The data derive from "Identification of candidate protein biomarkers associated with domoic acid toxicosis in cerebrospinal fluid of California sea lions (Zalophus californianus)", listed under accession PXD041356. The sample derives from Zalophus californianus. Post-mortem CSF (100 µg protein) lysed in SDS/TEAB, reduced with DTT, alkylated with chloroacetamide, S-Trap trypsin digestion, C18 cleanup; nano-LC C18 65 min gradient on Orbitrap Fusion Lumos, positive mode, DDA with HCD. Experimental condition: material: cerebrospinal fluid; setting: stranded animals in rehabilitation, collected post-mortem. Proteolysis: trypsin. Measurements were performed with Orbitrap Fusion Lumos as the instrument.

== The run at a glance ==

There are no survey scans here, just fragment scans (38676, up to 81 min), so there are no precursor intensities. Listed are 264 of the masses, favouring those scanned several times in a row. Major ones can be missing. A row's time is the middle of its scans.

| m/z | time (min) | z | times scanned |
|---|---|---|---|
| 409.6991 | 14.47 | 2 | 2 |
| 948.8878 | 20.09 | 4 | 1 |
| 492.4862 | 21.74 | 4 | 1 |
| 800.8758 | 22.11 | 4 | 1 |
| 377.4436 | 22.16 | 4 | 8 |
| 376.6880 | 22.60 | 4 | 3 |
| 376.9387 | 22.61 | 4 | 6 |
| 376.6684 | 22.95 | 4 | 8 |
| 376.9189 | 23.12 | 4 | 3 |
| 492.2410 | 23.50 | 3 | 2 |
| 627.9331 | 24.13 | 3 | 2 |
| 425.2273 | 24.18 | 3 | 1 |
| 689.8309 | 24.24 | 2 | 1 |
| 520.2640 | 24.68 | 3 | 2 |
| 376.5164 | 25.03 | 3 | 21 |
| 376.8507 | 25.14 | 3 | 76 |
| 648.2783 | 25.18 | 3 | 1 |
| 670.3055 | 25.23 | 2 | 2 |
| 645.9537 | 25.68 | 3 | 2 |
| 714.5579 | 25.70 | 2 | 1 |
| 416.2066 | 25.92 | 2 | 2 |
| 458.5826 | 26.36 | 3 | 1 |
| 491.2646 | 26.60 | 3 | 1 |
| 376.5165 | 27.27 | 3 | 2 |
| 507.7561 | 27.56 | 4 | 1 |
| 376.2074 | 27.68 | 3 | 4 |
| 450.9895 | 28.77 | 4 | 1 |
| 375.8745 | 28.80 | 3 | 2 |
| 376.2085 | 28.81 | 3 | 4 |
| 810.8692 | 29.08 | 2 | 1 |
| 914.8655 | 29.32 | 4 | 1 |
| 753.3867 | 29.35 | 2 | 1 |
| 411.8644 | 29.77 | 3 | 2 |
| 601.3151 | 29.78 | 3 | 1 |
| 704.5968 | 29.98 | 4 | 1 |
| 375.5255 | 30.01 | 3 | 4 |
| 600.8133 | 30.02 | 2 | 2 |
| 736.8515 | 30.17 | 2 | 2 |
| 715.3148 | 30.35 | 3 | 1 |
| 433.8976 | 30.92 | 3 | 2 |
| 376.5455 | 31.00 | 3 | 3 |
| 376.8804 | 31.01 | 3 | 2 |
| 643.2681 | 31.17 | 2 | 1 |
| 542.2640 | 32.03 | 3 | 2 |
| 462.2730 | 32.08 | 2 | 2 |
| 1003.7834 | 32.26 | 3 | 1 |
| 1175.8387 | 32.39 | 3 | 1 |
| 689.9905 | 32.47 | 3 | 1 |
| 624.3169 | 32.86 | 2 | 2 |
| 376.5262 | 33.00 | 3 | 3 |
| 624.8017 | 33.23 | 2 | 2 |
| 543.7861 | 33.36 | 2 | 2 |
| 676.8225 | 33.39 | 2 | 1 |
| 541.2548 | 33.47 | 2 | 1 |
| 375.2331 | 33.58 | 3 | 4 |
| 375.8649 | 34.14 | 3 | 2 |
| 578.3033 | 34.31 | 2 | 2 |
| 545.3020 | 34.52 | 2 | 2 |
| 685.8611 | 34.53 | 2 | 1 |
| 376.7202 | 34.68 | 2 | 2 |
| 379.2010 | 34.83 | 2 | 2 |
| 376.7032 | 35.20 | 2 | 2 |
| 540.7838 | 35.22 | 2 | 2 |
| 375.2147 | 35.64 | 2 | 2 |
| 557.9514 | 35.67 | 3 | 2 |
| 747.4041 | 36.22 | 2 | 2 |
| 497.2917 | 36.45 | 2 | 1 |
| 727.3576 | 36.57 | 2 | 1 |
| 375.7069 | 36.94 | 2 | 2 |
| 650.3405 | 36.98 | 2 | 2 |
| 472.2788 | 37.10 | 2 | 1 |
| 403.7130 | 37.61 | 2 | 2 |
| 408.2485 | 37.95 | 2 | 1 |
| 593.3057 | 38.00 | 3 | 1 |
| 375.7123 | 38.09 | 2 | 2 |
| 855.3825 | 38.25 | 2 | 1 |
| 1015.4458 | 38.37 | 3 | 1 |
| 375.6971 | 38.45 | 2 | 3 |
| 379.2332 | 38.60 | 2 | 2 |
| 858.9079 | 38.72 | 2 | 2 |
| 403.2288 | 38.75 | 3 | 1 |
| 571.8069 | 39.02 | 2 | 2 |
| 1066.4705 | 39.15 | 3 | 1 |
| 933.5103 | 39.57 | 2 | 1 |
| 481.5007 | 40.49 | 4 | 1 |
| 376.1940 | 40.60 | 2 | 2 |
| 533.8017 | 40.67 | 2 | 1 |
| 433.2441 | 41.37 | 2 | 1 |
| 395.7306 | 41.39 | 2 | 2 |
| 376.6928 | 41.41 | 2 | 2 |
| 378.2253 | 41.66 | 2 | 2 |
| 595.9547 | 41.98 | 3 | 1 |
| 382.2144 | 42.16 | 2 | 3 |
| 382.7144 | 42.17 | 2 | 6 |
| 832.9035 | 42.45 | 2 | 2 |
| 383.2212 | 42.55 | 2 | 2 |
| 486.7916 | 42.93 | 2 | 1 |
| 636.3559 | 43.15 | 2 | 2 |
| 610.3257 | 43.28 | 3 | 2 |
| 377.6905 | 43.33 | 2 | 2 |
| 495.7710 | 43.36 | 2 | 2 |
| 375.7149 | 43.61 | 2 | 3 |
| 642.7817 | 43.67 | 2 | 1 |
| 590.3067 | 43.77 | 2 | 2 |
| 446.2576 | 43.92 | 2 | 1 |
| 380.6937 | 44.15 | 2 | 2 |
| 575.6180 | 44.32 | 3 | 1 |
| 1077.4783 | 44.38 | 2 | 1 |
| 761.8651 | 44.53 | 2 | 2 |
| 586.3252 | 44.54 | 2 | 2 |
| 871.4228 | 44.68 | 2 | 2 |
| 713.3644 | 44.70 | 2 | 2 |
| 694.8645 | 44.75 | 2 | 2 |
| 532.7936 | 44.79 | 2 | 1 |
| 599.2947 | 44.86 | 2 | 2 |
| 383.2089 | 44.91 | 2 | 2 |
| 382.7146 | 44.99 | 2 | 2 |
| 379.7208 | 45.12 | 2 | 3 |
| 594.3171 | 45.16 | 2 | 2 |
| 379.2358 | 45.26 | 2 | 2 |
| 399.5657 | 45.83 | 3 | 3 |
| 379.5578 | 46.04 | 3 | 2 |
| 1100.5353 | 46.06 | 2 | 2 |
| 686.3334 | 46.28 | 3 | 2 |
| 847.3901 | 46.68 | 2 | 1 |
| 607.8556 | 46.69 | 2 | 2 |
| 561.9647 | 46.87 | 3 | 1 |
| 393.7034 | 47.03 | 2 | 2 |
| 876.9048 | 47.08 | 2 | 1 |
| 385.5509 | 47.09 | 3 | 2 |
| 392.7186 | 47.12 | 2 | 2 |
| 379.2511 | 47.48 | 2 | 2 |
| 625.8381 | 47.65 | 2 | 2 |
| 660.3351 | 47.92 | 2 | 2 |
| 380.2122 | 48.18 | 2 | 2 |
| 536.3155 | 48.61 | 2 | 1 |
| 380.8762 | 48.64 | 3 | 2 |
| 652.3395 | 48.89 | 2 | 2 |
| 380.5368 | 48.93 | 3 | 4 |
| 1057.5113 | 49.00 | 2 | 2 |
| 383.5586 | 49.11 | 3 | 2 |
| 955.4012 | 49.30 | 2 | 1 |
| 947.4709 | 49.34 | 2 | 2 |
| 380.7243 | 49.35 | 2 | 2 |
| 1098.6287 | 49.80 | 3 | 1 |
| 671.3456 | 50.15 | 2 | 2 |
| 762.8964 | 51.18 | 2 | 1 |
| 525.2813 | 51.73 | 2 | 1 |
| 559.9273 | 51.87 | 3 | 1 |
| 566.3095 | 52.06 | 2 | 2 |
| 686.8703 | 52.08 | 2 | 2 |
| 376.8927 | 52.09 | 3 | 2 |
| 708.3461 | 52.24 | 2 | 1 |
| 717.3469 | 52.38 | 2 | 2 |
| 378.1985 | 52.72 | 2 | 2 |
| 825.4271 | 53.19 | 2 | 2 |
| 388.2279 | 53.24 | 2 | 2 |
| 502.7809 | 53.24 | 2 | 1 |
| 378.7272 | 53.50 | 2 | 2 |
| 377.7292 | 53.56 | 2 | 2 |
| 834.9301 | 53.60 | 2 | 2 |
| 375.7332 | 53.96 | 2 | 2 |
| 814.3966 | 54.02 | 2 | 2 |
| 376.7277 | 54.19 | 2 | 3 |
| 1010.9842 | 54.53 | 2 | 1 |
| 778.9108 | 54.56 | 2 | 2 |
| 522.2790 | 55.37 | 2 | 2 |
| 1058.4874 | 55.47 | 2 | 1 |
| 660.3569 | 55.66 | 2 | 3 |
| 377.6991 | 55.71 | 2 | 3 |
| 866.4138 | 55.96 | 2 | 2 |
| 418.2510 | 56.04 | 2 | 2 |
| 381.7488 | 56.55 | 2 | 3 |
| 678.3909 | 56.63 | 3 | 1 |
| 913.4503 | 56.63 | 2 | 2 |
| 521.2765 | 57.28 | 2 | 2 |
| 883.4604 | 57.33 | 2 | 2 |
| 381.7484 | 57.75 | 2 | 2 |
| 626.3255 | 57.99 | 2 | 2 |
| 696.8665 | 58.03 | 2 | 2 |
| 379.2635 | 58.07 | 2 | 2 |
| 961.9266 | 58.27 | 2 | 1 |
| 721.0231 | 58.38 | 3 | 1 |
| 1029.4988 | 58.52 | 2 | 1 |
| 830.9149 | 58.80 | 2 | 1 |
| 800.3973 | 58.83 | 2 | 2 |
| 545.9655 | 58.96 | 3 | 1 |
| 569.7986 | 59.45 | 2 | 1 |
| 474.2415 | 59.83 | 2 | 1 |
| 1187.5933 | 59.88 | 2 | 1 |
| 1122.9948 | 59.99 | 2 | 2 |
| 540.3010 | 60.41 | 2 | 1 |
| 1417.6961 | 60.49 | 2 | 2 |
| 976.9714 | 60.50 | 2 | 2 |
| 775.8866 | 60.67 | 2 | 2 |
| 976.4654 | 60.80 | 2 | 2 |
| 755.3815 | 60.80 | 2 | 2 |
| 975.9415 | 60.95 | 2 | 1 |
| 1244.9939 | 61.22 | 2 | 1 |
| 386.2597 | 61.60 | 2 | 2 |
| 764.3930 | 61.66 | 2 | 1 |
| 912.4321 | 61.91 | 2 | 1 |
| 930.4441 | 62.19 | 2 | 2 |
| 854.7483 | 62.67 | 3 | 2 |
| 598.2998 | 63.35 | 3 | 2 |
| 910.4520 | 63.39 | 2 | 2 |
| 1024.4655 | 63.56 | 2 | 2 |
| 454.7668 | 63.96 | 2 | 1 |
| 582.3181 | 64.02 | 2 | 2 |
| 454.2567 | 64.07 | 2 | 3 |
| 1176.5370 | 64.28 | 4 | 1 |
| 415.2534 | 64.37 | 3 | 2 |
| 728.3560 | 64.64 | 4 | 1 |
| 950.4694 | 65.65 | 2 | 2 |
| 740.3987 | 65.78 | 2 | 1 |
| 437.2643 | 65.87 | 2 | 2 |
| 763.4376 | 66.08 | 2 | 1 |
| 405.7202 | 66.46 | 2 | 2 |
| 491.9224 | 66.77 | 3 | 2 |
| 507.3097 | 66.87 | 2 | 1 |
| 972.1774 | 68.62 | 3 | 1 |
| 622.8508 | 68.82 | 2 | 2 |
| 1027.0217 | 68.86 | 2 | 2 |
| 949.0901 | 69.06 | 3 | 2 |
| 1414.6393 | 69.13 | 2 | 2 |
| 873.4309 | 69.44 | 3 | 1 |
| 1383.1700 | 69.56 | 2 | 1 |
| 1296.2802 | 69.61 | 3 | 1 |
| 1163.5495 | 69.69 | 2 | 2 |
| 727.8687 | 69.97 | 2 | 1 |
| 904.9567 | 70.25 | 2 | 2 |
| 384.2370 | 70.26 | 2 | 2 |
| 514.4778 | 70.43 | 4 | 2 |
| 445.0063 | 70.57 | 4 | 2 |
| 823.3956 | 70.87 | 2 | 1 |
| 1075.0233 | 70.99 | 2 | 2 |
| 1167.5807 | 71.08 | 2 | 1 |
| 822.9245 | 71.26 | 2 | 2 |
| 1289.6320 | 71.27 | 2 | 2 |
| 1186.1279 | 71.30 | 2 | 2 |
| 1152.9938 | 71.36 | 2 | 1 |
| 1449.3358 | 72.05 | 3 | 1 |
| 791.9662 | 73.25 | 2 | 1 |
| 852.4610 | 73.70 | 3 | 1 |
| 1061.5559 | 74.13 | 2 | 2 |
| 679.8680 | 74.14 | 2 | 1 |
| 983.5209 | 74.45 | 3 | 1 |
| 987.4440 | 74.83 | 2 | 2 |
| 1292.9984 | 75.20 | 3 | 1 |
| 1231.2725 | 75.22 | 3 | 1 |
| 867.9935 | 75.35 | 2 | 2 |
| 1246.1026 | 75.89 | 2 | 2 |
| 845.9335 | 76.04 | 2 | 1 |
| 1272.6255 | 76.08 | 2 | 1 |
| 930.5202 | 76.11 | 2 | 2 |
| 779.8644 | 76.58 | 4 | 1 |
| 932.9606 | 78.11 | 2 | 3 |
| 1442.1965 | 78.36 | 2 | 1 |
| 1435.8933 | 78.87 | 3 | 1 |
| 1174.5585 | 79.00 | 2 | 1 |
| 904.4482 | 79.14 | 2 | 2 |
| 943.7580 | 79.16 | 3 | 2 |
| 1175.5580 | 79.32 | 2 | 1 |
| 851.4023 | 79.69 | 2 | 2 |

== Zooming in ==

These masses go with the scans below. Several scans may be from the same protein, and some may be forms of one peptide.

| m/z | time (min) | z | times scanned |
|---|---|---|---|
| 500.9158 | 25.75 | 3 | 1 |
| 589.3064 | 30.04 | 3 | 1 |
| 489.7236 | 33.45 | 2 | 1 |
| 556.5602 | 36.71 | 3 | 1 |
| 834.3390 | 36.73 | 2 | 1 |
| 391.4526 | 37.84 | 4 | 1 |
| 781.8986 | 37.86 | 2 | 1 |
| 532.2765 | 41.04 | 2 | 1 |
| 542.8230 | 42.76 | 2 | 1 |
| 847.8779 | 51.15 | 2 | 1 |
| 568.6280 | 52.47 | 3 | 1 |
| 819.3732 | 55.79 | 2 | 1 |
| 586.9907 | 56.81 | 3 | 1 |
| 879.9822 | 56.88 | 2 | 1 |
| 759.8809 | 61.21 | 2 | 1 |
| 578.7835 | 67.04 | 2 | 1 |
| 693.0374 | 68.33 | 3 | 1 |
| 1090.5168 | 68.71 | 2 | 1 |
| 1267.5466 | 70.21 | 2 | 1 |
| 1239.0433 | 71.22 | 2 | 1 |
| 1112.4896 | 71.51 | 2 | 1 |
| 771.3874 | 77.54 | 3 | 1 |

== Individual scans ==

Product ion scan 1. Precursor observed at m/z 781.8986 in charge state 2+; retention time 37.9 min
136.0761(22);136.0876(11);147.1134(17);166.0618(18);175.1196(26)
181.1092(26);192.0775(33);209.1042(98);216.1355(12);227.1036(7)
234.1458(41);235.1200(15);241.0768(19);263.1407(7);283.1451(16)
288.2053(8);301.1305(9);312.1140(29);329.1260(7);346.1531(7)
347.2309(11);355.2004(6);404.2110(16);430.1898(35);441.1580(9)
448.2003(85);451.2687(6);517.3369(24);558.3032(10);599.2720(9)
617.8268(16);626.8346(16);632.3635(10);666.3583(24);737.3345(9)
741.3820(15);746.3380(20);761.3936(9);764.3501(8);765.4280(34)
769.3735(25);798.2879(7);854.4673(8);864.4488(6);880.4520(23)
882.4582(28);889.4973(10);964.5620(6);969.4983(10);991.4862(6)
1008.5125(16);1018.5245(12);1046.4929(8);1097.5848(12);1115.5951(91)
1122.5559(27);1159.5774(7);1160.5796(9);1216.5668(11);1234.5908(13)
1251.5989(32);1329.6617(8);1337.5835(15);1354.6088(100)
Shortlist:
- FYHPEKEDGLLSK	99%
What each peak is: 147.1134 y1, 234.1458 y2, 347.2309 y3, 517.3369 y5, 632.3635 y6, 889.4973 y8, 1115.5951 y10, 558.3032 y10++, 626.8346 y11++, 448.2003 b3, 1216.5668 b10, 1329.6617 b11, 216.1355 y2-H2O, 1097.5848 y10-H2O, 617.8268 y11-H2O++, 430.1898 b3-H2O, 283.1451 a2, 355.2004 internal PEK, 599.2720 internal PEKED, 136.0761 imm(Y)

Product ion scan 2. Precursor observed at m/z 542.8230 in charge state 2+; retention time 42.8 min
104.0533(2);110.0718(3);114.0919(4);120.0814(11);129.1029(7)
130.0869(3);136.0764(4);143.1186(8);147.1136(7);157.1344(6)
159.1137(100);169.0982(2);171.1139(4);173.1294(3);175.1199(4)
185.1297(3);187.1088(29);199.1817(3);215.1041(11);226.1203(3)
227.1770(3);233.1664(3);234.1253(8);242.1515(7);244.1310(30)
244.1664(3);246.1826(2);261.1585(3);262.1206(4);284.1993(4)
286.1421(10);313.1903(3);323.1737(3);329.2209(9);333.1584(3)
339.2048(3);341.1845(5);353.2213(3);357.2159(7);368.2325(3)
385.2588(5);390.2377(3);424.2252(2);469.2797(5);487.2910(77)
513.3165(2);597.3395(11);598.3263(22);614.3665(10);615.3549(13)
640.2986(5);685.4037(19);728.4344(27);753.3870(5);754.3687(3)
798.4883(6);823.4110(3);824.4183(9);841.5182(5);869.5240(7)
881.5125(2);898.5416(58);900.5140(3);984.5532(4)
Shortlist:
- SVGLIQPGSVK	99%
What each peak is: 147.1136 y1, 246.1826 y2, 390.2377 y4, 487.2910 y5, 615.3549 y6, 728.4344 y7, 841.5182 y8, 898.5416 y9, 187.1088 b2, 244.1310 b3, 357.2159 b4, 129.1029 y1-H2O, 130.0869 y1-NH3, 469.2797 y5-H2O, 597.3395 y6-H2O, 598.3263 y6-NH3, 881.5125 y9-NH3, 169.0982 b2-H2O, 226.1203 b3-H2O, 339.2048 b4-H2O, 159.1137 a2, 329.2209 a4, 143.1186 internal GL-CO, 171.1139 internal GL, 199.1817 internal LI-CO, 227.1770 internal LI, 242.1515 internal IQ, 284.1993 internal GLI, 341.1845 internal PGSV

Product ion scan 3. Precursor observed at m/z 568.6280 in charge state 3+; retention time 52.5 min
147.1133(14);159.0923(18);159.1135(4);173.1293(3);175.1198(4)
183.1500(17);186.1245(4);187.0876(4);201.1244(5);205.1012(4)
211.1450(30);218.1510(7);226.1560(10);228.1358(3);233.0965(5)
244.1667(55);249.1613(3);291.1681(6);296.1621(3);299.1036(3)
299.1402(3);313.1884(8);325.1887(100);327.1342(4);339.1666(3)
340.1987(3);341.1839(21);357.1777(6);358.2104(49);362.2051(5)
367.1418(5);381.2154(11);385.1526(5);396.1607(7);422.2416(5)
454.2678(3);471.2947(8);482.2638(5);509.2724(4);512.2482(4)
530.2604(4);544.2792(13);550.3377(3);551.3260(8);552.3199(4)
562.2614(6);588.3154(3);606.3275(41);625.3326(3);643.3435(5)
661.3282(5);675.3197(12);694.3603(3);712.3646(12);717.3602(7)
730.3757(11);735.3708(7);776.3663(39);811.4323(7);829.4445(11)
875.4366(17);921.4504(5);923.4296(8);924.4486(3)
Shortlist:
- GKGEGTLSVVTMYYAK	99%
What each peak is: 147.1133 y1, 218.1510 y2, 381.2154 y3, 544.2792 y4, 675.3197 y5, 776.3663 y6, 875.4366 y7, 186.1245 b2, 530.2604 b6, 643.3435 b7, 730.3757 b8, 829.4445 b9, 201.1244 y2-NH3, 512.2482 b6-H2O, 625.3326 b7-H2O, 712.3646 b8-H2O, 357.1777 b8-NH3++, 811.4323 b9-H2O, 396.1607 internal TMY

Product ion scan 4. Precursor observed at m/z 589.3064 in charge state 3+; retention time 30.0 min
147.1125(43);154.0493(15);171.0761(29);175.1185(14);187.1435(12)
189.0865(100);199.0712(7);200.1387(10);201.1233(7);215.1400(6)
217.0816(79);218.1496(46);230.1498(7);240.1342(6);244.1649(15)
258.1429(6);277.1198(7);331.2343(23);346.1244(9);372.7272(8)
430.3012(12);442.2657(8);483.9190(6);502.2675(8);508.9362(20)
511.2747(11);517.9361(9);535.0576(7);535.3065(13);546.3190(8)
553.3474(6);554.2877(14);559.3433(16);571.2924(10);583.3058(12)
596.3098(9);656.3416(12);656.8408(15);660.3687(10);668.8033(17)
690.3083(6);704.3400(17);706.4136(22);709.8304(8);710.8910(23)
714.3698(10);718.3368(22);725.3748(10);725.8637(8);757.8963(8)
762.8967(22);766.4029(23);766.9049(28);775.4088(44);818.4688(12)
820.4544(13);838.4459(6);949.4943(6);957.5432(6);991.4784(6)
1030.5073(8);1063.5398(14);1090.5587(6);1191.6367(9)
Shortlist:
- SEETKKNENFEVIAK	99%
What each peak is: 147.1125 y1, 218.1496 y2, 331.2343 y3, 430.3012 y4, 559.3433 y5, 706.4136 y6, 820.4544 y7, 949.4943 y8, 1063.5398 y9, 1191.6367 y10, 660.3687 y11++, 710.8910 y12++, 775.4088 y13++, 217.0816 b2, 346.1244 b3, 668.8033 b11++, 718.3368 b12++, 200.1387 y2-H2O, 201.1233 y2-NH3, 766.4029 y13-H2O++, 766.9049 y13-NH3++, 199.0712 b2-H2O, 709.8304 b12-NH3++, 189.0865 a2, 230.1498 internal TK, 277.1198 internal FE

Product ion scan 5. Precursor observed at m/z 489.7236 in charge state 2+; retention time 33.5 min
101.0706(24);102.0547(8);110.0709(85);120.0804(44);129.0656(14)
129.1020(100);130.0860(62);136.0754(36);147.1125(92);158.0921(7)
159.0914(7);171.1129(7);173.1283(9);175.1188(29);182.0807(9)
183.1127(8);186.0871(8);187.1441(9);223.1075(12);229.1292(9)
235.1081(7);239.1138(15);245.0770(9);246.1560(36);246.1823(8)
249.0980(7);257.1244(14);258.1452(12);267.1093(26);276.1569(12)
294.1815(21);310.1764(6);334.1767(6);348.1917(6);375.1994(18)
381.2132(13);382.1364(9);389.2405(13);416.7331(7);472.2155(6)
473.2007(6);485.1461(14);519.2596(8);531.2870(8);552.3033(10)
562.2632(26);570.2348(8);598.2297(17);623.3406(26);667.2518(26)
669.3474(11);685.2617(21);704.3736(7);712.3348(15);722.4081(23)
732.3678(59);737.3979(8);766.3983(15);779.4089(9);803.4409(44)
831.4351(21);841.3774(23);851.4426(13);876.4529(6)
Shortlist:
- HEDCLSFK	99%
What each peak is: 147.1125 y1, 294.1815 y2, 381.2132 y3, 712.3348 y6, 841.3774 y7, 267.1093 b2, 382.1364 b3, 485.1461 b4, 598.2297 b5, 685.2617 b6, 129.1020 y1-H2O, 130.0860 y1-NH3, 249.0980 b2-H2O, 667.2518 b6-H2O, 239.1138 a2, 570.2348 a5, 348.1917 internal LSF, 102.0547 imm(E), 110.0709 imm(H), 120.0804 imm(F)

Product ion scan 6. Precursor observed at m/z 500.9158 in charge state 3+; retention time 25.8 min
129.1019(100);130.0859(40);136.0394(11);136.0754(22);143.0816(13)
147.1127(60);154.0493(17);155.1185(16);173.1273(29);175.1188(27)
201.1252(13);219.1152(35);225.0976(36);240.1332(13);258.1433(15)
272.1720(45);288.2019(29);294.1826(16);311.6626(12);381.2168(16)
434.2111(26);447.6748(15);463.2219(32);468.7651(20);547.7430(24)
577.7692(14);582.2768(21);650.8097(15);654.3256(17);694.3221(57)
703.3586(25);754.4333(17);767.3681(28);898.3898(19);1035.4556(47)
Relative to scan 5, the neutral mass is about 522.29 Da heavier. Recurring here: scan 5's y1, y2 and y3.
Shortlist:
- ISHKHEDC(cam)LSFK	99%
What each peak is: 147.1127 y1, 294.1826 y2, 381.2168 y3, 654.3256 y5, 898.3898 y7, 1035.4556 y8, 582.2768 y9++, 650.8097 y10++, 434.2111 y10+++, 694.3221 y11++, 463.2219 y11+++, 201.1252 b2, 129.1019 y1-H2O, 130.0859 y1-NH3, 173.1273 a2

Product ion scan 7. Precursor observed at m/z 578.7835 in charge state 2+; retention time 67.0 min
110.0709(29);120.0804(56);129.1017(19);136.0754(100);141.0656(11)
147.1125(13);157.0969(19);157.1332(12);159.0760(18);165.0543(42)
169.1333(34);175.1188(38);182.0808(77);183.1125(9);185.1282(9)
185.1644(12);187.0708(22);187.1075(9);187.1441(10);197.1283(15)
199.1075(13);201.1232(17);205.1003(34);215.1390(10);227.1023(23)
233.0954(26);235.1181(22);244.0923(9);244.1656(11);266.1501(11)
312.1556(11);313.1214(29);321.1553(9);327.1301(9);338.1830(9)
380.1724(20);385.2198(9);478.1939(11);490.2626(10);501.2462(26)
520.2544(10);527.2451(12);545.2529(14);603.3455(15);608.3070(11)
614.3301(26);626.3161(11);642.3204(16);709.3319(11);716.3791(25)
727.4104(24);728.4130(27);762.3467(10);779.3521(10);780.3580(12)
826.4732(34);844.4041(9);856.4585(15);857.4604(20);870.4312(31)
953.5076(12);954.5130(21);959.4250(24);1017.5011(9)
Shortlist:
- GEGTLSVVTMY	99%
What each peak is: 182.0808 y1, 313.1214 y2, 187.0708 b2, 244.0923 b3, 545.2529 b6, 327.1301 b4-H2O, 527.2451 b6-H2O, 626.3161 b7-H2O, 159.0760 a2, 136.0754 imm(Y)

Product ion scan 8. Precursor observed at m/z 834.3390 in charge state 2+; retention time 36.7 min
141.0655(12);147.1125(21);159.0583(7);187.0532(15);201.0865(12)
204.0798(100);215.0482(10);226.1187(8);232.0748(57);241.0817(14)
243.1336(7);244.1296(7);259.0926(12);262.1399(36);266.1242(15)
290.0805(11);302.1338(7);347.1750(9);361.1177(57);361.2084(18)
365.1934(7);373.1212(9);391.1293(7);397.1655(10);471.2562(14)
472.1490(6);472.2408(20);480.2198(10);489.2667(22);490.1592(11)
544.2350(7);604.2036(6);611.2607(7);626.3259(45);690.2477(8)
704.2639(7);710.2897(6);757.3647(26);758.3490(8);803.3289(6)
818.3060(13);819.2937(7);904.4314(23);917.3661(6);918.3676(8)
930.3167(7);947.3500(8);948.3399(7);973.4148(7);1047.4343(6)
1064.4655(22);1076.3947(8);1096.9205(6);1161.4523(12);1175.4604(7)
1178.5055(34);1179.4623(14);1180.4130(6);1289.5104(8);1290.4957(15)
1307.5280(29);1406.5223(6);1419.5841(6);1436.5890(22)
Shortlist:
- C(cam)AEENC(cam)FMHQVDK	99%
What each peak is: 147.1125 y1, 262.1399 y2, 361.2084 y3, 489.2667 y4, 626.3259 y5, 757.3647 y6, 904.4314 y7, 1064.4655 y8, 1178.5055 y9, 1436.5890 y11, 232.0748 b2, 361.1177 b3, 490.1592 b4, 604.2036 b5, 1406.5223 b11, 244.1296 y2-H2O, 471.2562 y4-H2O, 472.2408 y4-NH3, 1047.4343 y8-NH3, 710.2897 y11-NH3++, 472.1490 b4-H2O, 204.0798 a2, 201.0865 internal AE, 241.0817 internal EE-H2O, 259.0926 internal EE, 266.1242 internal HQ, 365.1934 internal HQV, 397.1655 internal MHQ, 480.2198 internal HQVD, 544.2350 internal FMHQ

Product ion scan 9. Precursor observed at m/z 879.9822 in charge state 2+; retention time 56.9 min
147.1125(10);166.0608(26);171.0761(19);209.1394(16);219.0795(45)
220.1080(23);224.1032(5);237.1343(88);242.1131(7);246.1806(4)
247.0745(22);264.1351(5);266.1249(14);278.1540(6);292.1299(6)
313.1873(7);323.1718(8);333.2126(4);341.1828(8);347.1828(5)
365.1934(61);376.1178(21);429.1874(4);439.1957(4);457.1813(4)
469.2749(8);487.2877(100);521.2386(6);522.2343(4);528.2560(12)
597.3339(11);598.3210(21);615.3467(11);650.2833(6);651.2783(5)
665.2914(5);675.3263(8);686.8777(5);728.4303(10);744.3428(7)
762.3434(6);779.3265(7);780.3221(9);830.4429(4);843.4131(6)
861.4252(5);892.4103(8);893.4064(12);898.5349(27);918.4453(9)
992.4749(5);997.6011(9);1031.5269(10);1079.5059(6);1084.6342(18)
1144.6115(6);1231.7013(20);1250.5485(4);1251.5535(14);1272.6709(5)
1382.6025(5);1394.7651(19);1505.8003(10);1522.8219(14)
Compared with scan 2, the neutral mass is about 674.32 Da heavier. Recurring here: scan 2's y1, y2, y5, y6, y7 and y9. Shifted by that mass: scan 2's b2 to 861.4252 (b7 here), b3 to 918.4453 (b8 here), b4 to 1031.5269 (b9 here).
Shortlist:
- VHQYFSVGLIQPGSVK	99%
What each peak is: 147.1125 y1, 246.1806 y2, 333.2126 y3, 487.2877 y5, 615.3467 y6, 728.4303 y7, 898.5349 y9, 997.6011 y10, 1084.6342 y11, 1231.7013 y12, 1394.7651 y13, 1522.8219 y14, 830.4429 y15++, 237.1343 b2, 365.1934 b3, 528.2560 b4, 675.3263 b5, 861.4252 b7, 918.4453 b8, 1031.5269 b9, 1144.6115 b10, 1272.6709 b11, 469.2749 y5-H2O, 597.3339 y6-H2O, 598.3210 y6-NH3, 1505.8003 y14-NH3, 347.1828 b3-H2O, 744.3428 b6-H2O, 843.4131 b7-H2O, 209.1394 a2, 224.1032 internal PGS-H2O, 242.1131 internal PGS, 264.1351 internal QY-CO, 266.1249 internal HQ, 292.1299 internal QY, 341.1828 internal PGSV, 429.1874 internal HQY, 439.1957 internal QYF

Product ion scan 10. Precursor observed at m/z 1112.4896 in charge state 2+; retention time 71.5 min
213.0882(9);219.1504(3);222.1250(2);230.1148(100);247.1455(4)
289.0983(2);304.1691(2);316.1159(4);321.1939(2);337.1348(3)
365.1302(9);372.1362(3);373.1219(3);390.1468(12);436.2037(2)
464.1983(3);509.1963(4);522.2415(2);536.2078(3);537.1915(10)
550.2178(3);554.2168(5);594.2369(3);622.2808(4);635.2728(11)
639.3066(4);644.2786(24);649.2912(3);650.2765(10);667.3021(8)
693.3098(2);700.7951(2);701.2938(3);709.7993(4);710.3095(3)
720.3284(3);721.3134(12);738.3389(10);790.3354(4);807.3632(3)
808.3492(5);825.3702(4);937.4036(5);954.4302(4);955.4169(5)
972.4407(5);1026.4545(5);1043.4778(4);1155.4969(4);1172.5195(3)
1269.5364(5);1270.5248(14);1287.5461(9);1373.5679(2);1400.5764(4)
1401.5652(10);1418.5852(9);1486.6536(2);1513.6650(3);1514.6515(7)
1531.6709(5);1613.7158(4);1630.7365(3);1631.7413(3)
Shortlist:
- QC(cam)QHLASFAEDMIVFGC(cam)PN	99%
What each peak is: 230.1148 y2, 390.1468 y3, 594.2369 y5, 693.3098 y6, 1486.6536 y13, 289.0983 b2, 554.2168 b4, 667.3021 b5, 738.3389 b6, 825.3702 b7, 972.4407 b8, 1043.4778 b9, 522.2415 b9++, 1172.5195 b10, 1287.5461 b11, 644.2786 b11++, 1418.5852 b12, 709.7993 b12++, 1531.6709 b13, 1630.7365 b14, 213.0882 y2-NH3, 372.1362 y3-H2O, 373.1219 y3-NH3, 536.2078 b4-H2O, 537.1915 b4-NH3, 649.2912 b5-H2O, 650.2765 b5-NH3, 720.3284 b6-H2O, 721.3134 b6-NH3, 807.3632 b7-H2O, 808.3492 b7-NH3, 954.4302 b8-H2O, 955.4169 b8-NH3, 1026.4545 b9-NH3, 1155.4969 b10-NH3, 1269.5364 b11-H2O, 1270.5248 b11-NH3, 635.2728 b11-H2O++, 1400.5764 b12-H2O, 1401.5652 b12-NH3, 700.7951 b12-H2O++, 1513.6650 b13-H2O, 1514.6515 b13-NH3, 1613.7158 b14-NH3, 639.3066 a5, 219.1504 internal VF-CO, 247.1455 internal VF, 304.1691 internal VFG, 316.1159 internal AED, 365.1302 internal FGC(cam), 464.1983 internal VFGC(cam), 701.2938 b12-H2O++ isotope, 1631.7413 b14 isotope

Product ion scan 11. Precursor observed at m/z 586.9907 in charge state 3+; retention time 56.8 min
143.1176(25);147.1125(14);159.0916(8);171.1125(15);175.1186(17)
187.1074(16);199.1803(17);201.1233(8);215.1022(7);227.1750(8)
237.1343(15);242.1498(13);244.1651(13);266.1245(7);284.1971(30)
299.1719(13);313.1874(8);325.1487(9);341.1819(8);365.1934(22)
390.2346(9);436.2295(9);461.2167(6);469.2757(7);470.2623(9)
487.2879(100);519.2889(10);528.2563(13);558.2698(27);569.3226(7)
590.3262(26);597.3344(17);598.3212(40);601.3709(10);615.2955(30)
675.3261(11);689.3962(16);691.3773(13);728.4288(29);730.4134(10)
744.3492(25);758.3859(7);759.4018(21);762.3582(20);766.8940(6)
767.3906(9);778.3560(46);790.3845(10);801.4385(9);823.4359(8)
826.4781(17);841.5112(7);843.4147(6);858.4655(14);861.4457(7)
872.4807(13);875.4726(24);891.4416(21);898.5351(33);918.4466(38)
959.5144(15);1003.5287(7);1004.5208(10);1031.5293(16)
The same neutral mass as scan 9, in a different charge state and at about the same time. The peaks in common include scan 9's b4, b5, b8, b9, y1, y5, y7 and y9.
Shortlist:
- VHQYFSVGLIQPGSVK	99%
What each peak is: 147.1125 y1, 390.2346 y4, 487.2879 y5, 728.4288 y7, 841.5112 y8, 898.5351 y9, 237.1343 b2, 365.1934 b3, 528.2563 b4, 675.3261 b5, 762.3582 b6, 918.4466 b8, 1031.5293 b9, 187.1074 y4-NH3++, 469.2757 y5-H2O, 470.2623 y5-NH3, 597.3344 y6-H2O, 598.3212 y6-NH3, 299.1719 y6-H2O++, 744.3492 b6-H2O, 843.4147 b7-H2O, 1003.5287 a9, 143.1176 internal GL-CO, 171.1125 internal GL, 199.1803 internal LI-CO, 227.1750 internal LI, 242.1498 internal IQ, 266.1245 internal HQ, 284.1971 internal GLI, 341.1819 internal PGSV

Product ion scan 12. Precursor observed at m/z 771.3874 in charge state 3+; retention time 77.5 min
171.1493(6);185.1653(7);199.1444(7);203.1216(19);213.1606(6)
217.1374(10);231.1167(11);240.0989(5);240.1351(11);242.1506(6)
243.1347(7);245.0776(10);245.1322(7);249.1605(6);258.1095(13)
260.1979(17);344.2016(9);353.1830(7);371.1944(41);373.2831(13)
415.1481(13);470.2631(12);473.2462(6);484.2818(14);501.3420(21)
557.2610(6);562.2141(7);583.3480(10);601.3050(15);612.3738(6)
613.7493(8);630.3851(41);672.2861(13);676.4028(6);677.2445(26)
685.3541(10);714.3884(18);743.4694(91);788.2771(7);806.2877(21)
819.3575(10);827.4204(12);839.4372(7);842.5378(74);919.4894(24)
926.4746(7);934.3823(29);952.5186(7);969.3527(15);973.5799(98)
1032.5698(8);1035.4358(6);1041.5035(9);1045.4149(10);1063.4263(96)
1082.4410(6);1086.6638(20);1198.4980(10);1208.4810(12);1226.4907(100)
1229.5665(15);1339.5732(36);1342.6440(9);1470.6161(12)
Shortlist:
- KEPSDDFDEYIMVIEQIIK	99%
What each peak is: 260.1979 y2, 373.2831 y3, 501.3420 y4, 630.3851 y5, 743.4694 y6, 842.5378 y7, 973.5799 y8, 1086.6638 y9, 557.2610 b5, 672.2861 b6, 819.3575 b7, 934.3823 b8, 1063.4263 b9, 1226.4907 b10, 613.7493 b10++, 1339.5732 b11, 1470.6161 b12, 612.3738 y5-H2O, 240.1351 b2-H2O, 1045.4149 b9-H2O, 1208.4810 b10-H2O, 1035.4358 a9, 1198.4980 a10, 185.1653 internal VI-CO, 203.1216 internal MV-CO, 213.1606 internal VI, 217.1374 internal IM-CO, 231.1167 internal MV, 240.0989 internal EQ-H2O, 242.1506 internal QI, 243.1347 internal IE, 245.0776 internal DE, 245.1322 internal IM, 258.1095 internal EQ, 344.2016 internal IMV, 353.1830 internal IEQ-H2O, 371.1944 internal IEQ, 415.1481 internal PSDD, 470.2631 internal VIEQ, 473.2462 internal MVIE, 484.2818 internal IEQI, 562.2141 internal PSDDF, 677.2445 internal PSDDFD
Likely also present: VVIGMDVAASEFFR (2+, m/z 770.90): 199.1444 b2, 714.3884 b7, 926.4746 y8, 1041.5035 y9, 1229.5665 y11, 1342.6440 y12

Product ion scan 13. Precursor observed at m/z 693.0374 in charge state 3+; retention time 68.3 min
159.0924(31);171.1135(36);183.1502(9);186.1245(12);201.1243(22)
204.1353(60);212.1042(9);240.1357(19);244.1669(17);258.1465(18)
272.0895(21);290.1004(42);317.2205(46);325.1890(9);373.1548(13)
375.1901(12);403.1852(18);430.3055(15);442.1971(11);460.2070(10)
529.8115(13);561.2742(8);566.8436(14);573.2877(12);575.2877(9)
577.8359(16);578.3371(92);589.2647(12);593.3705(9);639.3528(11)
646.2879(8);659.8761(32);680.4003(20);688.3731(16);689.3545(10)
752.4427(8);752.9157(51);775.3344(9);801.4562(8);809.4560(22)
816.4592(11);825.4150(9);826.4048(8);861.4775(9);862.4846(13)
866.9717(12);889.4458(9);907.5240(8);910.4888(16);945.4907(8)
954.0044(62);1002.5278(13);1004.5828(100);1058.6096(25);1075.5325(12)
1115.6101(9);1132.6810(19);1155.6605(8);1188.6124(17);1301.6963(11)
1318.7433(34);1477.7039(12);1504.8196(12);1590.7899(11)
Shortlist:
- GISSDLWGEKPNISYIIGK	99%
What each peak is: 204.1353 y2, 317.2205 y3, 430.3055 y4, 593.3705 y5, 680.4003 y6, 907.5240 y8, 1004.5828 y9, 1132.6810 y10, 566.8436 y10++, 1318.7433 y12, 659.8761 y12++, 1504.8196 y13, 752.9157 y13++, 809.4560 y14++, 866.9717 y15++, 910.4888 y16++, 954.0044 y17++, 171.1135 b2, 258.1465 b3, 460.2070 b5, 573.2877 b6, 186.1245 y2-H2O, 945.4907 y17-NH3++, 240.1357 b3-H2O, 442.1971 b5-H2O, 201.1243 internal IS, 212.1042 internal PN, 272.0895 internal SSD-H2O, 290.1004 internal SSD, 325.1890 internal PNI, 373.1548 internal WGE, 403.1852 internal ISSD, 575.2877 internal PNISY, 688.3731 internal PNISYI, 159.0924 imm(W)

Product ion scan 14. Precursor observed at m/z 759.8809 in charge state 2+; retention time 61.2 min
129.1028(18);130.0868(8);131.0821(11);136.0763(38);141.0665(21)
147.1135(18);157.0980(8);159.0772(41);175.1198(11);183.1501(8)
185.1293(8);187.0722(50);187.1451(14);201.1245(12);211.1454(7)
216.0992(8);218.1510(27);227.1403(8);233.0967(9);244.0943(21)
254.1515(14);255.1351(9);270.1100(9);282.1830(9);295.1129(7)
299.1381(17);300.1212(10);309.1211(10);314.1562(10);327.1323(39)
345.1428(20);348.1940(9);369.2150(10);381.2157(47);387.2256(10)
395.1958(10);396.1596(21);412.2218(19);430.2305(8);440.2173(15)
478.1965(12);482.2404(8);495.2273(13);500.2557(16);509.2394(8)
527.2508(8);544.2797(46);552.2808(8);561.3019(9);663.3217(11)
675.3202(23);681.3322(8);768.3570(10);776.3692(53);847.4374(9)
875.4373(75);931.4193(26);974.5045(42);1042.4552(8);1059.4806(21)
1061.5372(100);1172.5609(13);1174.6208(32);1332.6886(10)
Against scan 3, this peptide measures about 185.11 Da lighter. The peaks in common include scan 3's y1, y2, y3, y4, y5, y6 and y7. Shifted by that mass: scan 3's b6 to 345.1428 (b4 here).
Shortlist:
- GEGTLSVVTMYYAK	99%
What each peak is: 147.1135 y1, 218.1510 y2, 381.2157 y3, 544.2797 y4, 675.3202 y5, 776.3692 y6, 875.4373 y7, 974.5045 y8, 1061.5372 y9, 1174.6208 y10, 1332.6886 y12, 187.0722 b2, 244.0943 b3, 345.1428 b4, 129.1028 y1-H2O, 130.0868 y1-NH3, 201.1245 y2-NH3, 327.1323 b4-H2O, 440.2173 b5-H2O, 527.2508 b6-H2O, 159.0772 a2, 216.0992 a3, 233.0967 internal TM, 295.1129 internal MY, 387.2256 internal SVVT, 396.1596 internal TMY, 495.2273 internal VTMY, 136.0763 imm(Y)

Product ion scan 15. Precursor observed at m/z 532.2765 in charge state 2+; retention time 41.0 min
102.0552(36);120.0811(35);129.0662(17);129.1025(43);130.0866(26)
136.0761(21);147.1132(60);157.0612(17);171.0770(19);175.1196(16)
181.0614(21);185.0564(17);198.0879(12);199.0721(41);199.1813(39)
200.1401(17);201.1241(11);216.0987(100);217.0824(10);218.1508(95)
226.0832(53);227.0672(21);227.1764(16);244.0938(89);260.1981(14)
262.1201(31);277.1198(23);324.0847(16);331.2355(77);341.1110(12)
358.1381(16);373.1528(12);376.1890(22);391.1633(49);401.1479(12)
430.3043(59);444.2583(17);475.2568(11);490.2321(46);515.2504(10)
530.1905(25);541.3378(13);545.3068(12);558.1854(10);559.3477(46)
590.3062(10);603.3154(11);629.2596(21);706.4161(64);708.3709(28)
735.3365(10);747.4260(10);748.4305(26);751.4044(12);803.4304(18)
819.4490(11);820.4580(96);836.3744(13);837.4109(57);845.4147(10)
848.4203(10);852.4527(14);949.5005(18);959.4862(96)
Relative to scan 4, the neutral mass is about 702.36 Da lighter. Shared peaks include that scan's y1, y2, y3, y4, y5, y6, y7 and y8.
Shortlist:
- NENFEVIAK	99%
What each peak is: 147.1132 y1, 218.1508 y2, 331.2355 y3, 430.3043 y4, 559.3477 y5, 706.4161 y6, 820.4580 y7, 949.5005 y8, 475.2568 y8++, 244.0938 b2, 358.1381 b3, 129.1025 y1-H2O, 130.0866 y1-NH3, 200.1401 y2-H2O, 201.1241 y2-NH3, 541.3378 y5-H2O, 803.4304 y7-NH3, 226.0832 b2-H2O, 227.0672 b2-NH3, 341.1110 b3-NH3, 216.0987 a2, 262.1201 internal NF, 277.1198 internal FE, 373.1528 internal ENF-H2O, 376.1890 internal FEV, 391.1633 internal ENF, 490.2321 internal NFEV, 102.0552 imm(E), 120.0811 imm(F)

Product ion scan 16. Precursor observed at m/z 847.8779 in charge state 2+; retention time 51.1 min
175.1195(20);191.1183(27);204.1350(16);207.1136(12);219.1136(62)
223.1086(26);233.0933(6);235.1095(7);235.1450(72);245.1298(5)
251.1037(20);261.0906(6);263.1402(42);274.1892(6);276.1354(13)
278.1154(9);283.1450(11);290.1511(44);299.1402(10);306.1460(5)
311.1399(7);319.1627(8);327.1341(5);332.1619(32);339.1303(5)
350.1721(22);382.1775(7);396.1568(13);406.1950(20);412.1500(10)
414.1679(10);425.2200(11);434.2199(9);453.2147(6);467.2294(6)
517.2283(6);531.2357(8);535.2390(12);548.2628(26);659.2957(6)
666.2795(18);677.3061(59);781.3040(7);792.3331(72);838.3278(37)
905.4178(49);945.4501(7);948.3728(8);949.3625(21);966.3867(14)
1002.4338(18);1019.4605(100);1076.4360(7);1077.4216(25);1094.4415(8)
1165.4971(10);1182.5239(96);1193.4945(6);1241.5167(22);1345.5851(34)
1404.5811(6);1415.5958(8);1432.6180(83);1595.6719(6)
Shortlist:
- VYSYYNLDENC(cam)VR	99%
What each peak is: 175.1195 y1, 274.1892 y2, 434.2199 y3, 548.2628 y4, 677.3061 y5, 792.3331 y6, 905.4178 y7, 453.2147 y7++, 1019.4605 y8, 1182.5239 y9, 1345.5851 y10, 1432.6180 y11, 1595.6719 y12, 263.1402 b2, 350.1721 b3, 531.2357 y4-NH3, 659.2957 y5-H2O, 1002.4338 y8-NH3, 1165.4971 y9-NH3, 1415.5958 y11-NH3, 245.1298 b2-H2O, 332.1619 b3-H2O, 235.1450 a2, 223.1086 internal YS-CO, 233.0933 internal YS-H2O, 251.1037 internal YS, 278.1154 internal YN, 299.1402 internal YY-CO, 327.1341 internal YY, 396.1568 internal YSY-H2O, 414.1679 internal YSY

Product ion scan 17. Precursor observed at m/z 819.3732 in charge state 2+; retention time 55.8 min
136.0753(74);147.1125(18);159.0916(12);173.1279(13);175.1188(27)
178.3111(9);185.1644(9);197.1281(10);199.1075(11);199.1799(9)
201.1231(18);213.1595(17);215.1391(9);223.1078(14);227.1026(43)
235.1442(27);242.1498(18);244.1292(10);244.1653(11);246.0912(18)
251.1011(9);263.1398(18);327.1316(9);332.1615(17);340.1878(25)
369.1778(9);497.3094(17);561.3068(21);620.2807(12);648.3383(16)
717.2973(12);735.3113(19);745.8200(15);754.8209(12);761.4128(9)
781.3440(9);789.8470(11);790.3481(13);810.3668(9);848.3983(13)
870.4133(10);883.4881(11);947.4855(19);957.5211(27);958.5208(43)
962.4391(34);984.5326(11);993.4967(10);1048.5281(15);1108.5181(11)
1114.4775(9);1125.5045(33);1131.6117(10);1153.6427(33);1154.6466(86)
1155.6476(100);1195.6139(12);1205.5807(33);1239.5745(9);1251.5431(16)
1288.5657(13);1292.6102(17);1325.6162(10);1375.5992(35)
Against scan 16, the neutral mass is about 57.01 Da lighter. Shared peaks include that scan's b2 and y1. Moved by the same mass: that scan's y6 to 735.3113, y7 to 848.3983, y8 to 962.4391, y9 to 1125.5045, y10 to 1288.5657.
Shortlist:
- VYSYYNLDENCVR	99%
What each peak is: 175.1188 y1, 620.2807 y5, 735.3113 y6, 848.3983 y7, 962.4391 y8, 1125.5045 y9, 1288.5657 y10, 1375.5992 y11, 263.1398 b2, 790.3481 b6, 717.2973 y6-H2O, 332.1615 b3-H2O, 235.1442 a2, 810.3668 parent-H2O++, 136.0753 imm(Y)

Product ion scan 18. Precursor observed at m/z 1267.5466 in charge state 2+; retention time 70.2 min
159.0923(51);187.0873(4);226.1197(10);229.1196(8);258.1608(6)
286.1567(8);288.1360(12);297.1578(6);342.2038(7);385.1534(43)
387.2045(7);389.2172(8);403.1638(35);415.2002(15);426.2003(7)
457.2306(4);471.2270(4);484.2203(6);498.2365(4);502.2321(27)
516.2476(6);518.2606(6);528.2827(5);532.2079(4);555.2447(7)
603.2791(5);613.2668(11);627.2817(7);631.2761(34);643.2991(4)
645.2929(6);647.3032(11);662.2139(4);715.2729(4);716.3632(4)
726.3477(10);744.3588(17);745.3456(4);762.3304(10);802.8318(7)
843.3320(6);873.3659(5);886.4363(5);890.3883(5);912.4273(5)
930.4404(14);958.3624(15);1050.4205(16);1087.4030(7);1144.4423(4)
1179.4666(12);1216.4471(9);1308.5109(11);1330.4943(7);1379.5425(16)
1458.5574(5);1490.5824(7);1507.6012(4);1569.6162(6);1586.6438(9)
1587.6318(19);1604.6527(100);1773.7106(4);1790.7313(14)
Shortlist:
- DTWVELWPQAEEC(cam)QDEENQK	99%
What each peak is: 389.2172 y3, 518.2606 y4, 647.3032 y5, 762.3304 y6, 890.3883 y7, 1050.4205 y8, 1179.4666 y9, 1308.5109 y10, 1379.5425 y11, 1507.6012 y12, 1604.6527 y13, 802.8318 y13++, 1790.7313 y14, 403.1638 b3, 502.2321 b4, 631.2761 b5, 744.3588 b6, 930.4404 b7, 873.3659 y7-NH3, 1490.5824 y12-NH3, 1586.6438 y13-H2O, 1587.6318 y13-NH3, 1773.7106 y14-NH3, 385.1534 b3-H2O, 484.2203 b4-H2O, 613.2668 b5-H2O, 726.3477 b6-H2O, 912.4273 b7-H2O, 603.2791 a5, 716.3632 a6, 226.1197 internal PQ, 229.1196 internal VE, 258.1608 internal WV-CO, 286.1567 internal WV, 288.1360 internal TW, 297.1578 internal PQA, 342.2038 internal VEL, 387.2045 internal TWV, 415.2002 internal WVE, 426.2003 internal PQAE, 516.2476 internal TWVE, 528.2827 internal WVEL, 555.2447 internal PQAEE, 715.2729 internal PQAEEC(cam), 159.0923 imm(W)

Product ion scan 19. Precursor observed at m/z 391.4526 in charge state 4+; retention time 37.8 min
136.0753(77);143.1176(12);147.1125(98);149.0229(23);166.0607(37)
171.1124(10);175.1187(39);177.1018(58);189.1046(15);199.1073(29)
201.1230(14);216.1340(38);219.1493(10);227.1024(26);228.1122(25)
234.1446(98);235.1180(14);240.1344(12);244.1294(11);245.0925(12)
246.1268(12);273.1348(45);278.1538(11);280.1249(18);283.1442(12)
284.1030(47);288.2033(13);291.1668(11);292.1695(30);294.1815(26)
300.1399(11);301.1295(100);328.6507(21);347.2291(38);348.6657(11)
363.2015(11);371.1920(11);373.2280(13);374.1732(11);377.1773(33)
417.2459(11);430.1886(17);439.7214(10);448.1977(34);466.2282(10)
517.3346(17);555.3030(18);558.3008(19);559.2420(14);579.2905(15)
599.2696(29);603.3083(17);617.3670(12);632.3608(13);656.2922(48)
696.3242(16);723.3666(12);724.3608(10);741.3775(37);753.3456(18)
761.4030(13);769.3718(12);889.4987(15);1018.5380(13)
The same neutral mass as scan 1, at another charge and at about the same time. Recurring here: that scan's b3, y1, y2, y3, y5, y6, y8 and y10++.
Shortlist:
- FYHPEKEDGLLSK	99%
What each peak is: 147.1125 y1, 234.1446 y2, 347.2291 y3, 517.3346 y5, 632.3608 y6, 761.4030 y7, 889.4987 y8, 1018.5380 y9, 558.3008 y10++, 448.1977 b3, 216.1340 y2-H2O, 430.1886 b3-H2O, 283.1442 a2, 599.2696 internal PEKED, 656.2922 internal PEKEDG, 136.0753 imm(Y)

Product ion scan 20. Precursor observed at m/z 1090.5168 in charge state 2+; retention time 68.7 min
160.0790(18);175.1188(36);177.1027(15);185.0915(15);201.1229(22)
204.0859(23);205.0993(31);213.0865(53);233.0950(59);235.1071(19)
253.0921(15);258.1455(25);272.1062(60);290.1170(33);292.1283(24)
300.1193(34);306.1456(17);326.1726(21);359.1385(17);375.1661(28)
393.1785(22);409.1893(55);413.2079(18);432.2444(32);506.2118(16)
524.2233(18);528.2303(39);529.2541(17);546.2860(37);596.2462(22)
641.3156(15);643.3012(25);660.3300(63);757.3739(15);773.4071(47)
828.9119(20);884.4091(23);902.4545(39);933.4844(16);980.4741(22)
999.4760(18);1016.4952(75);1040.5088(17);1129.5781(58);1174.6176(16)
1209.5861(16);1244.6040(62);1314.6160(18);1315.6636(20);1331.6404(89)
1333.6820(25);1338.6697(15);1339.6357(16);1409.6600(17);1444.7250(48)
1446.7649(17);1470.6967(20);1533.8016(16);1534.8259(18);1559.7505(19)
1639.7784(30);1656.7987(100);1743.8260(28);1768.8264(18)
Shortlist:
- MTGFSPDLSDLNELNNGVEK	99%
What each peak is: 432.2444 y4, 546.2860 y5, 660.3300 y6, 773.4071 y7, 902.4545 y8, 1016.4952 y9, 1129.5781 y10, 1244.6040 y11, 1331.6404 y12, 1444.7250 y13, 1559.7505 y14, 1656.7987 y15, 828.9119 y15++, 1743.8260 y16, 233.0950 b2, 290.1170 b3, 524.2233 b5, 258.1455 y2-H2O, 529.2541 y5-NH3, 643.3012 y6-NH3, 999.4760 y9-NH3, 1314.6160 y12-NH3, 1639.7784 y15-NH3, 272.1062 b3-H2O, 506.2118 b5-H2O, 205.0993 a2, 185.0915 internal SP, 201.1229 internal LS, 213.0865 internal PD, 235.1071 internal FS, 292.1283 internal GFS, 300.1193 internal SPD, 306.1456 internal TGF, 326.1726 internal PDL, 393.1785 internal TGFS, 528.2303 internal PDLSD, 641.3156 internal PDLSDL

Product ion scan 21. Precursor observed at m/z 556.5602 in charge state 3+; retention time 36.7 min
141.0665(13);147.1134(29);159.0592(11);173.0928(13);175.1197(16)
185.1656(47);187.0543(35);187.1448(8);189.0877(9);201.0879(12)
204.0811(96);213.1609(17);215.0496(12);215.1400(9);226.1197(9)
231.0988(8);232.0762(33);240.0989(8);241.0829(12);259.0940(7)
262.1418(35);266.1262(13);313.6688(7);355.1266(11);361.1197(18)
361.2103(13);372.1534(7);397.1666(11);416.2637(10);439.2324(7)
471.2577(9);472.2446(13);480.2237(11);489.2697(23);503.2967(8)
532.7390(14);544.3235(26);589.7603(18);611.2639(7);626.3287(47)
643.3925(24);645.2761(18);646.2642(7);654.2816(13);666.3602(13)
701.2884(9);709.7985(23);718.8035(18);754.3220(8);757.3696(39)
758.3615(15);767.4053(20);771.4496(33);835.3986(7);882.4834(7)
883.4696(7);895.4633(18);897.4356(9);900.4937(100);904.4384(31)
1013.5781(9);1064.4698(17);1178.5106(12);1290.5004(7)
The same neutral mass as scan 8, at another charge and at about the same time. The peaks in common include scan 8's y2, y3, y4, y5, y6, y7, y8 and y9.
Shortlist:
- C(cam)AEENC(cam)FMHQVDK	99%
What each peak is: 147.1134 y1, 262.1418 y2, 361.2103 y3, 489.2697 y4, 626.3287 y5, 313.6688 y5++, 757.3696 y6, 904.4384 y7, 1064.4698 y8, 532.7390 y8++, 1178.5106 y9, 589.7603 y9++, 654.2816 y10++, 718.8035 y11++, 754.3220 y12++, 232.0762 b2, 361.1197 b3, 471.2577 y4-H2O, 472.2446 y4-NH3, 645.2761 y10-H2O++, 709.7985 y11-H2O++, 204.0811 a2, 173.0928 internal AE-CO, 201.0879 internal AE, 231.0988 internal EE-CO, 241.0829 internal EE-H2O, 259.0940 internal EE, 266.1262 internal HQ, 397.1666 internal MHQ, 480.2237 internal HQVD
Likely also present: VIEQVQQIR (2+, m/z 556.83): 175.1197 y1, 213.1609 b2, 416.2637 y3, 544.3235 y4, 643.3925 y5, 771.4496 y6, 900.4937 y7, 1013.5781 y8

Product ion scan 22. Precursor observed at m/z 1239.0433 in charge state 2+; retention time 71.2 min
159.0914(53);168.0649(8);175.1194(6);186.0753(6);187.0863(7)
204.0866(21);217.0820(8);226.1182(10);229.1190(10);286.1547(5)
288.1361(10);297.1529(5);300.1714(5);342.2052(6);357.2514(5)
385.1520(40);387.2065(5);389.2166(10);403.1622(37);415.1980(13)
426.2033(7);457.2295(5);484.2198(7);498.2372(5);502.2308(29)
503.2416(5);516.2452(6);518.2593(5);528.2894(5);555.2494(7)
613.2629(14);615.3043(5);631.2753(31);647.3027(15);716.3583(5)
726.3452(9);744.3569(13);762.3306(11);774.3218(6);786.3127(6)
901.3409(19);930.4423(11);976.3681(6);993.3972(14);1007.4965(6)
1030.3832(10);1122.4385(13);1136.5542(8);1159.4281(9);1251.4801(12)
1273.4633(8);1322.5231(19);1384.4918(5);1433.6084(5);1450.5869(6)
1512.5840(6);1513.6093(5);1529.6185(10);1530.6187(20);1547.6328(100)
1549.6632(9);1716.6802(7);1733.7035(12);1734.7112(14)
Relative to scan 18, this peptide measures about 57.01 Da lighter. Shared peaks include that scan's b4, b5, b6, b7, y3, y4, y5 and y6. Moved by the same mass: that scan's y8 to 993.3972, y9 to 1122.4385, y10 to 1251.4801, y11 to 1322.5231, y12 to 1450.5869.
Shortlist:
- DTWVELWPQAEECQDEENQK	90%
What each peak is: 389.2166 y3, 518.2593 y4, 647.3027 y5, 762.3306 y6, 993.3972 y8, 1122.4385 y9, 1251.4801 y10, 1322.5231 y11, 1450.5869 y12, 1547.6328 y13, 774.3218 y13++, 1733.7035 y14, 217.0820 b2, 403.1622 b3, 502.2308 b4, 631.2753 b5, 744.3569 b6, 930.4423 b7, 976.3681 y8-NH3, 1529.6185 y13-H2O, 1530.6187 y13-NH3, 1716.6802 y14-NH3, 385.1520 b3-H2O, 484.2198 b4-H2O, 613.2629 b5-H2O, 726.3452 b6-H2O, 226.1182 internal PQ, 229.1190 internal VE, 286.1547 internal WV, 288.1361 internal TW, 300.1714 internal LW, 342.2052 internal VEL, 387.2065 internal TWV, 415.1980 internal WVE, 426.2033 internal PQAE, 516.2452 internal TWVE, 159.0914 imm(W), 1734.7112 y14 isotope

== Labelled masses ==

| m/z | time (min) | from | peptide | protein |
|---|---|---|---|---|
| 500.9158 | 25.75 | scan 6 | ISHKHEDC(cam)LSFK | Complement C3 (A0A6J2C6Z1) |
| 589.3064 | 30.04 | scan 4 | SEETKKNENFEVIAK | Complement C3 (A0A6J2C6Z1) |
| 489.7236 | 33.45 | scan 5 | HEDCLSFK | Complement C3 (A0A6J2C6Z1) |
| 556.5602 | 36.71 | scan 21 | C(cam)AEENC(cam)FMHQVDK | Complement C3 (A0A6J2C6Z1) |
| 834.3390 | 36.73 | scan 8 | C(cam)AEENC(cam)FMHQVDK | Complement C3 (A0A6J2C6Z1) |
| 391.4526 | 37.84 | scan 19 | FYHPEKEDGLLSK | Complement C3 (A0A6J2C6Z1) |
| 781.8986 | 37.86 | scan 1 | FYHPEKEDGLLSK | Complement C3 (A0A6J2C6Z1) |
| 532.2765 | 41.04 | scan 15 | NENFEVIAK | Complement C3 (A0A6J2C6Z1) |
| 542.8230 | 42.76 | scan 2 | SVGLIQPGSVK | Complement C3 (A0A6J2C6Z1) |
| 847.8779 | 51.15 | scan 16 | VYSYYNLDENC(cam)VR | Complement C3 (A0A6J2C6Z1) |
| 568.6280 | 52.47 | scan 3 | GKGEGTLSVVTMYYAK | Complement C3 (A0A6J2C6Z1) |
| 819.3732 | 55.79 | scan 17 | VYSYYNLDENCVR | Complement C3 (A0A6J2C6Z1) |
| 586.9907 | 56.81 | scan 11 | VHQYFSVGLIQPGSVK | Complement C3 (A0A6J2C6Z1) |
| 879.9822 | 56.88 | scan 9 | VHQYFSVGLIQPGSVK | Complement C3 (A0A6J2C6Z1) |
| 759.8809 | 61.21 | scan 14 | GEGTLSVVTMYYAK | Complement C3 (A0A6J2C6Z1) |
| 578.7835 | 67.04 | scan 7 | GEGTLSVVTMY | Complement C3 (A0A6J2C6Z1) |
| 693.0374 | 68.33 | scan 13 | GISSDLWGEKPNISYIIGK | Complement C3 (A0A6J2C6Z1) |
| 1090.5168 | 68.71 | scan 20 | MTGFSPDLSDLNELNNGVEK | Complement C3 (A0A6J2C6Z1) |
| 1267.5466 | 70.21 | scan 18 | DTWVELWPQAEEC(cam)QDEENQK | Complement C3 (A0A6J2C6Z1) |
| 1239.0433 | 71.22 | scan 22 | DTWVELWPQAEECQDEENQK | Complement C3 (A0A6J2C6Z1) |
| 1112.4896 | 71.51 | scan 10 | QC(cam)QHLASFAEDMIVFGC(cam)PN | Complement C3 (A0A6J2C6Z1) |
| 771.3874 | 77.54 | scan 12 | KEPSDDFDEYIMVIEQIIK | Complement C3 (A0A6J2C6Z1) |

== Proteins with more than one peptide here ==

- Scans 1, 2, 3, 4, 5, 6, 7, 8, 9, 10, 11, 12, 13, 14, 15, 16, 17, 18, 19, 20, 21 and 22: 17 peptides of Complement C3 (C3, A0A6J2C6Z1). These scans cover residues 1320-1350, 1407-1426, 1450-1503, 1512-1524, 1550-1568 and 1604-1661 of its 1661 residues.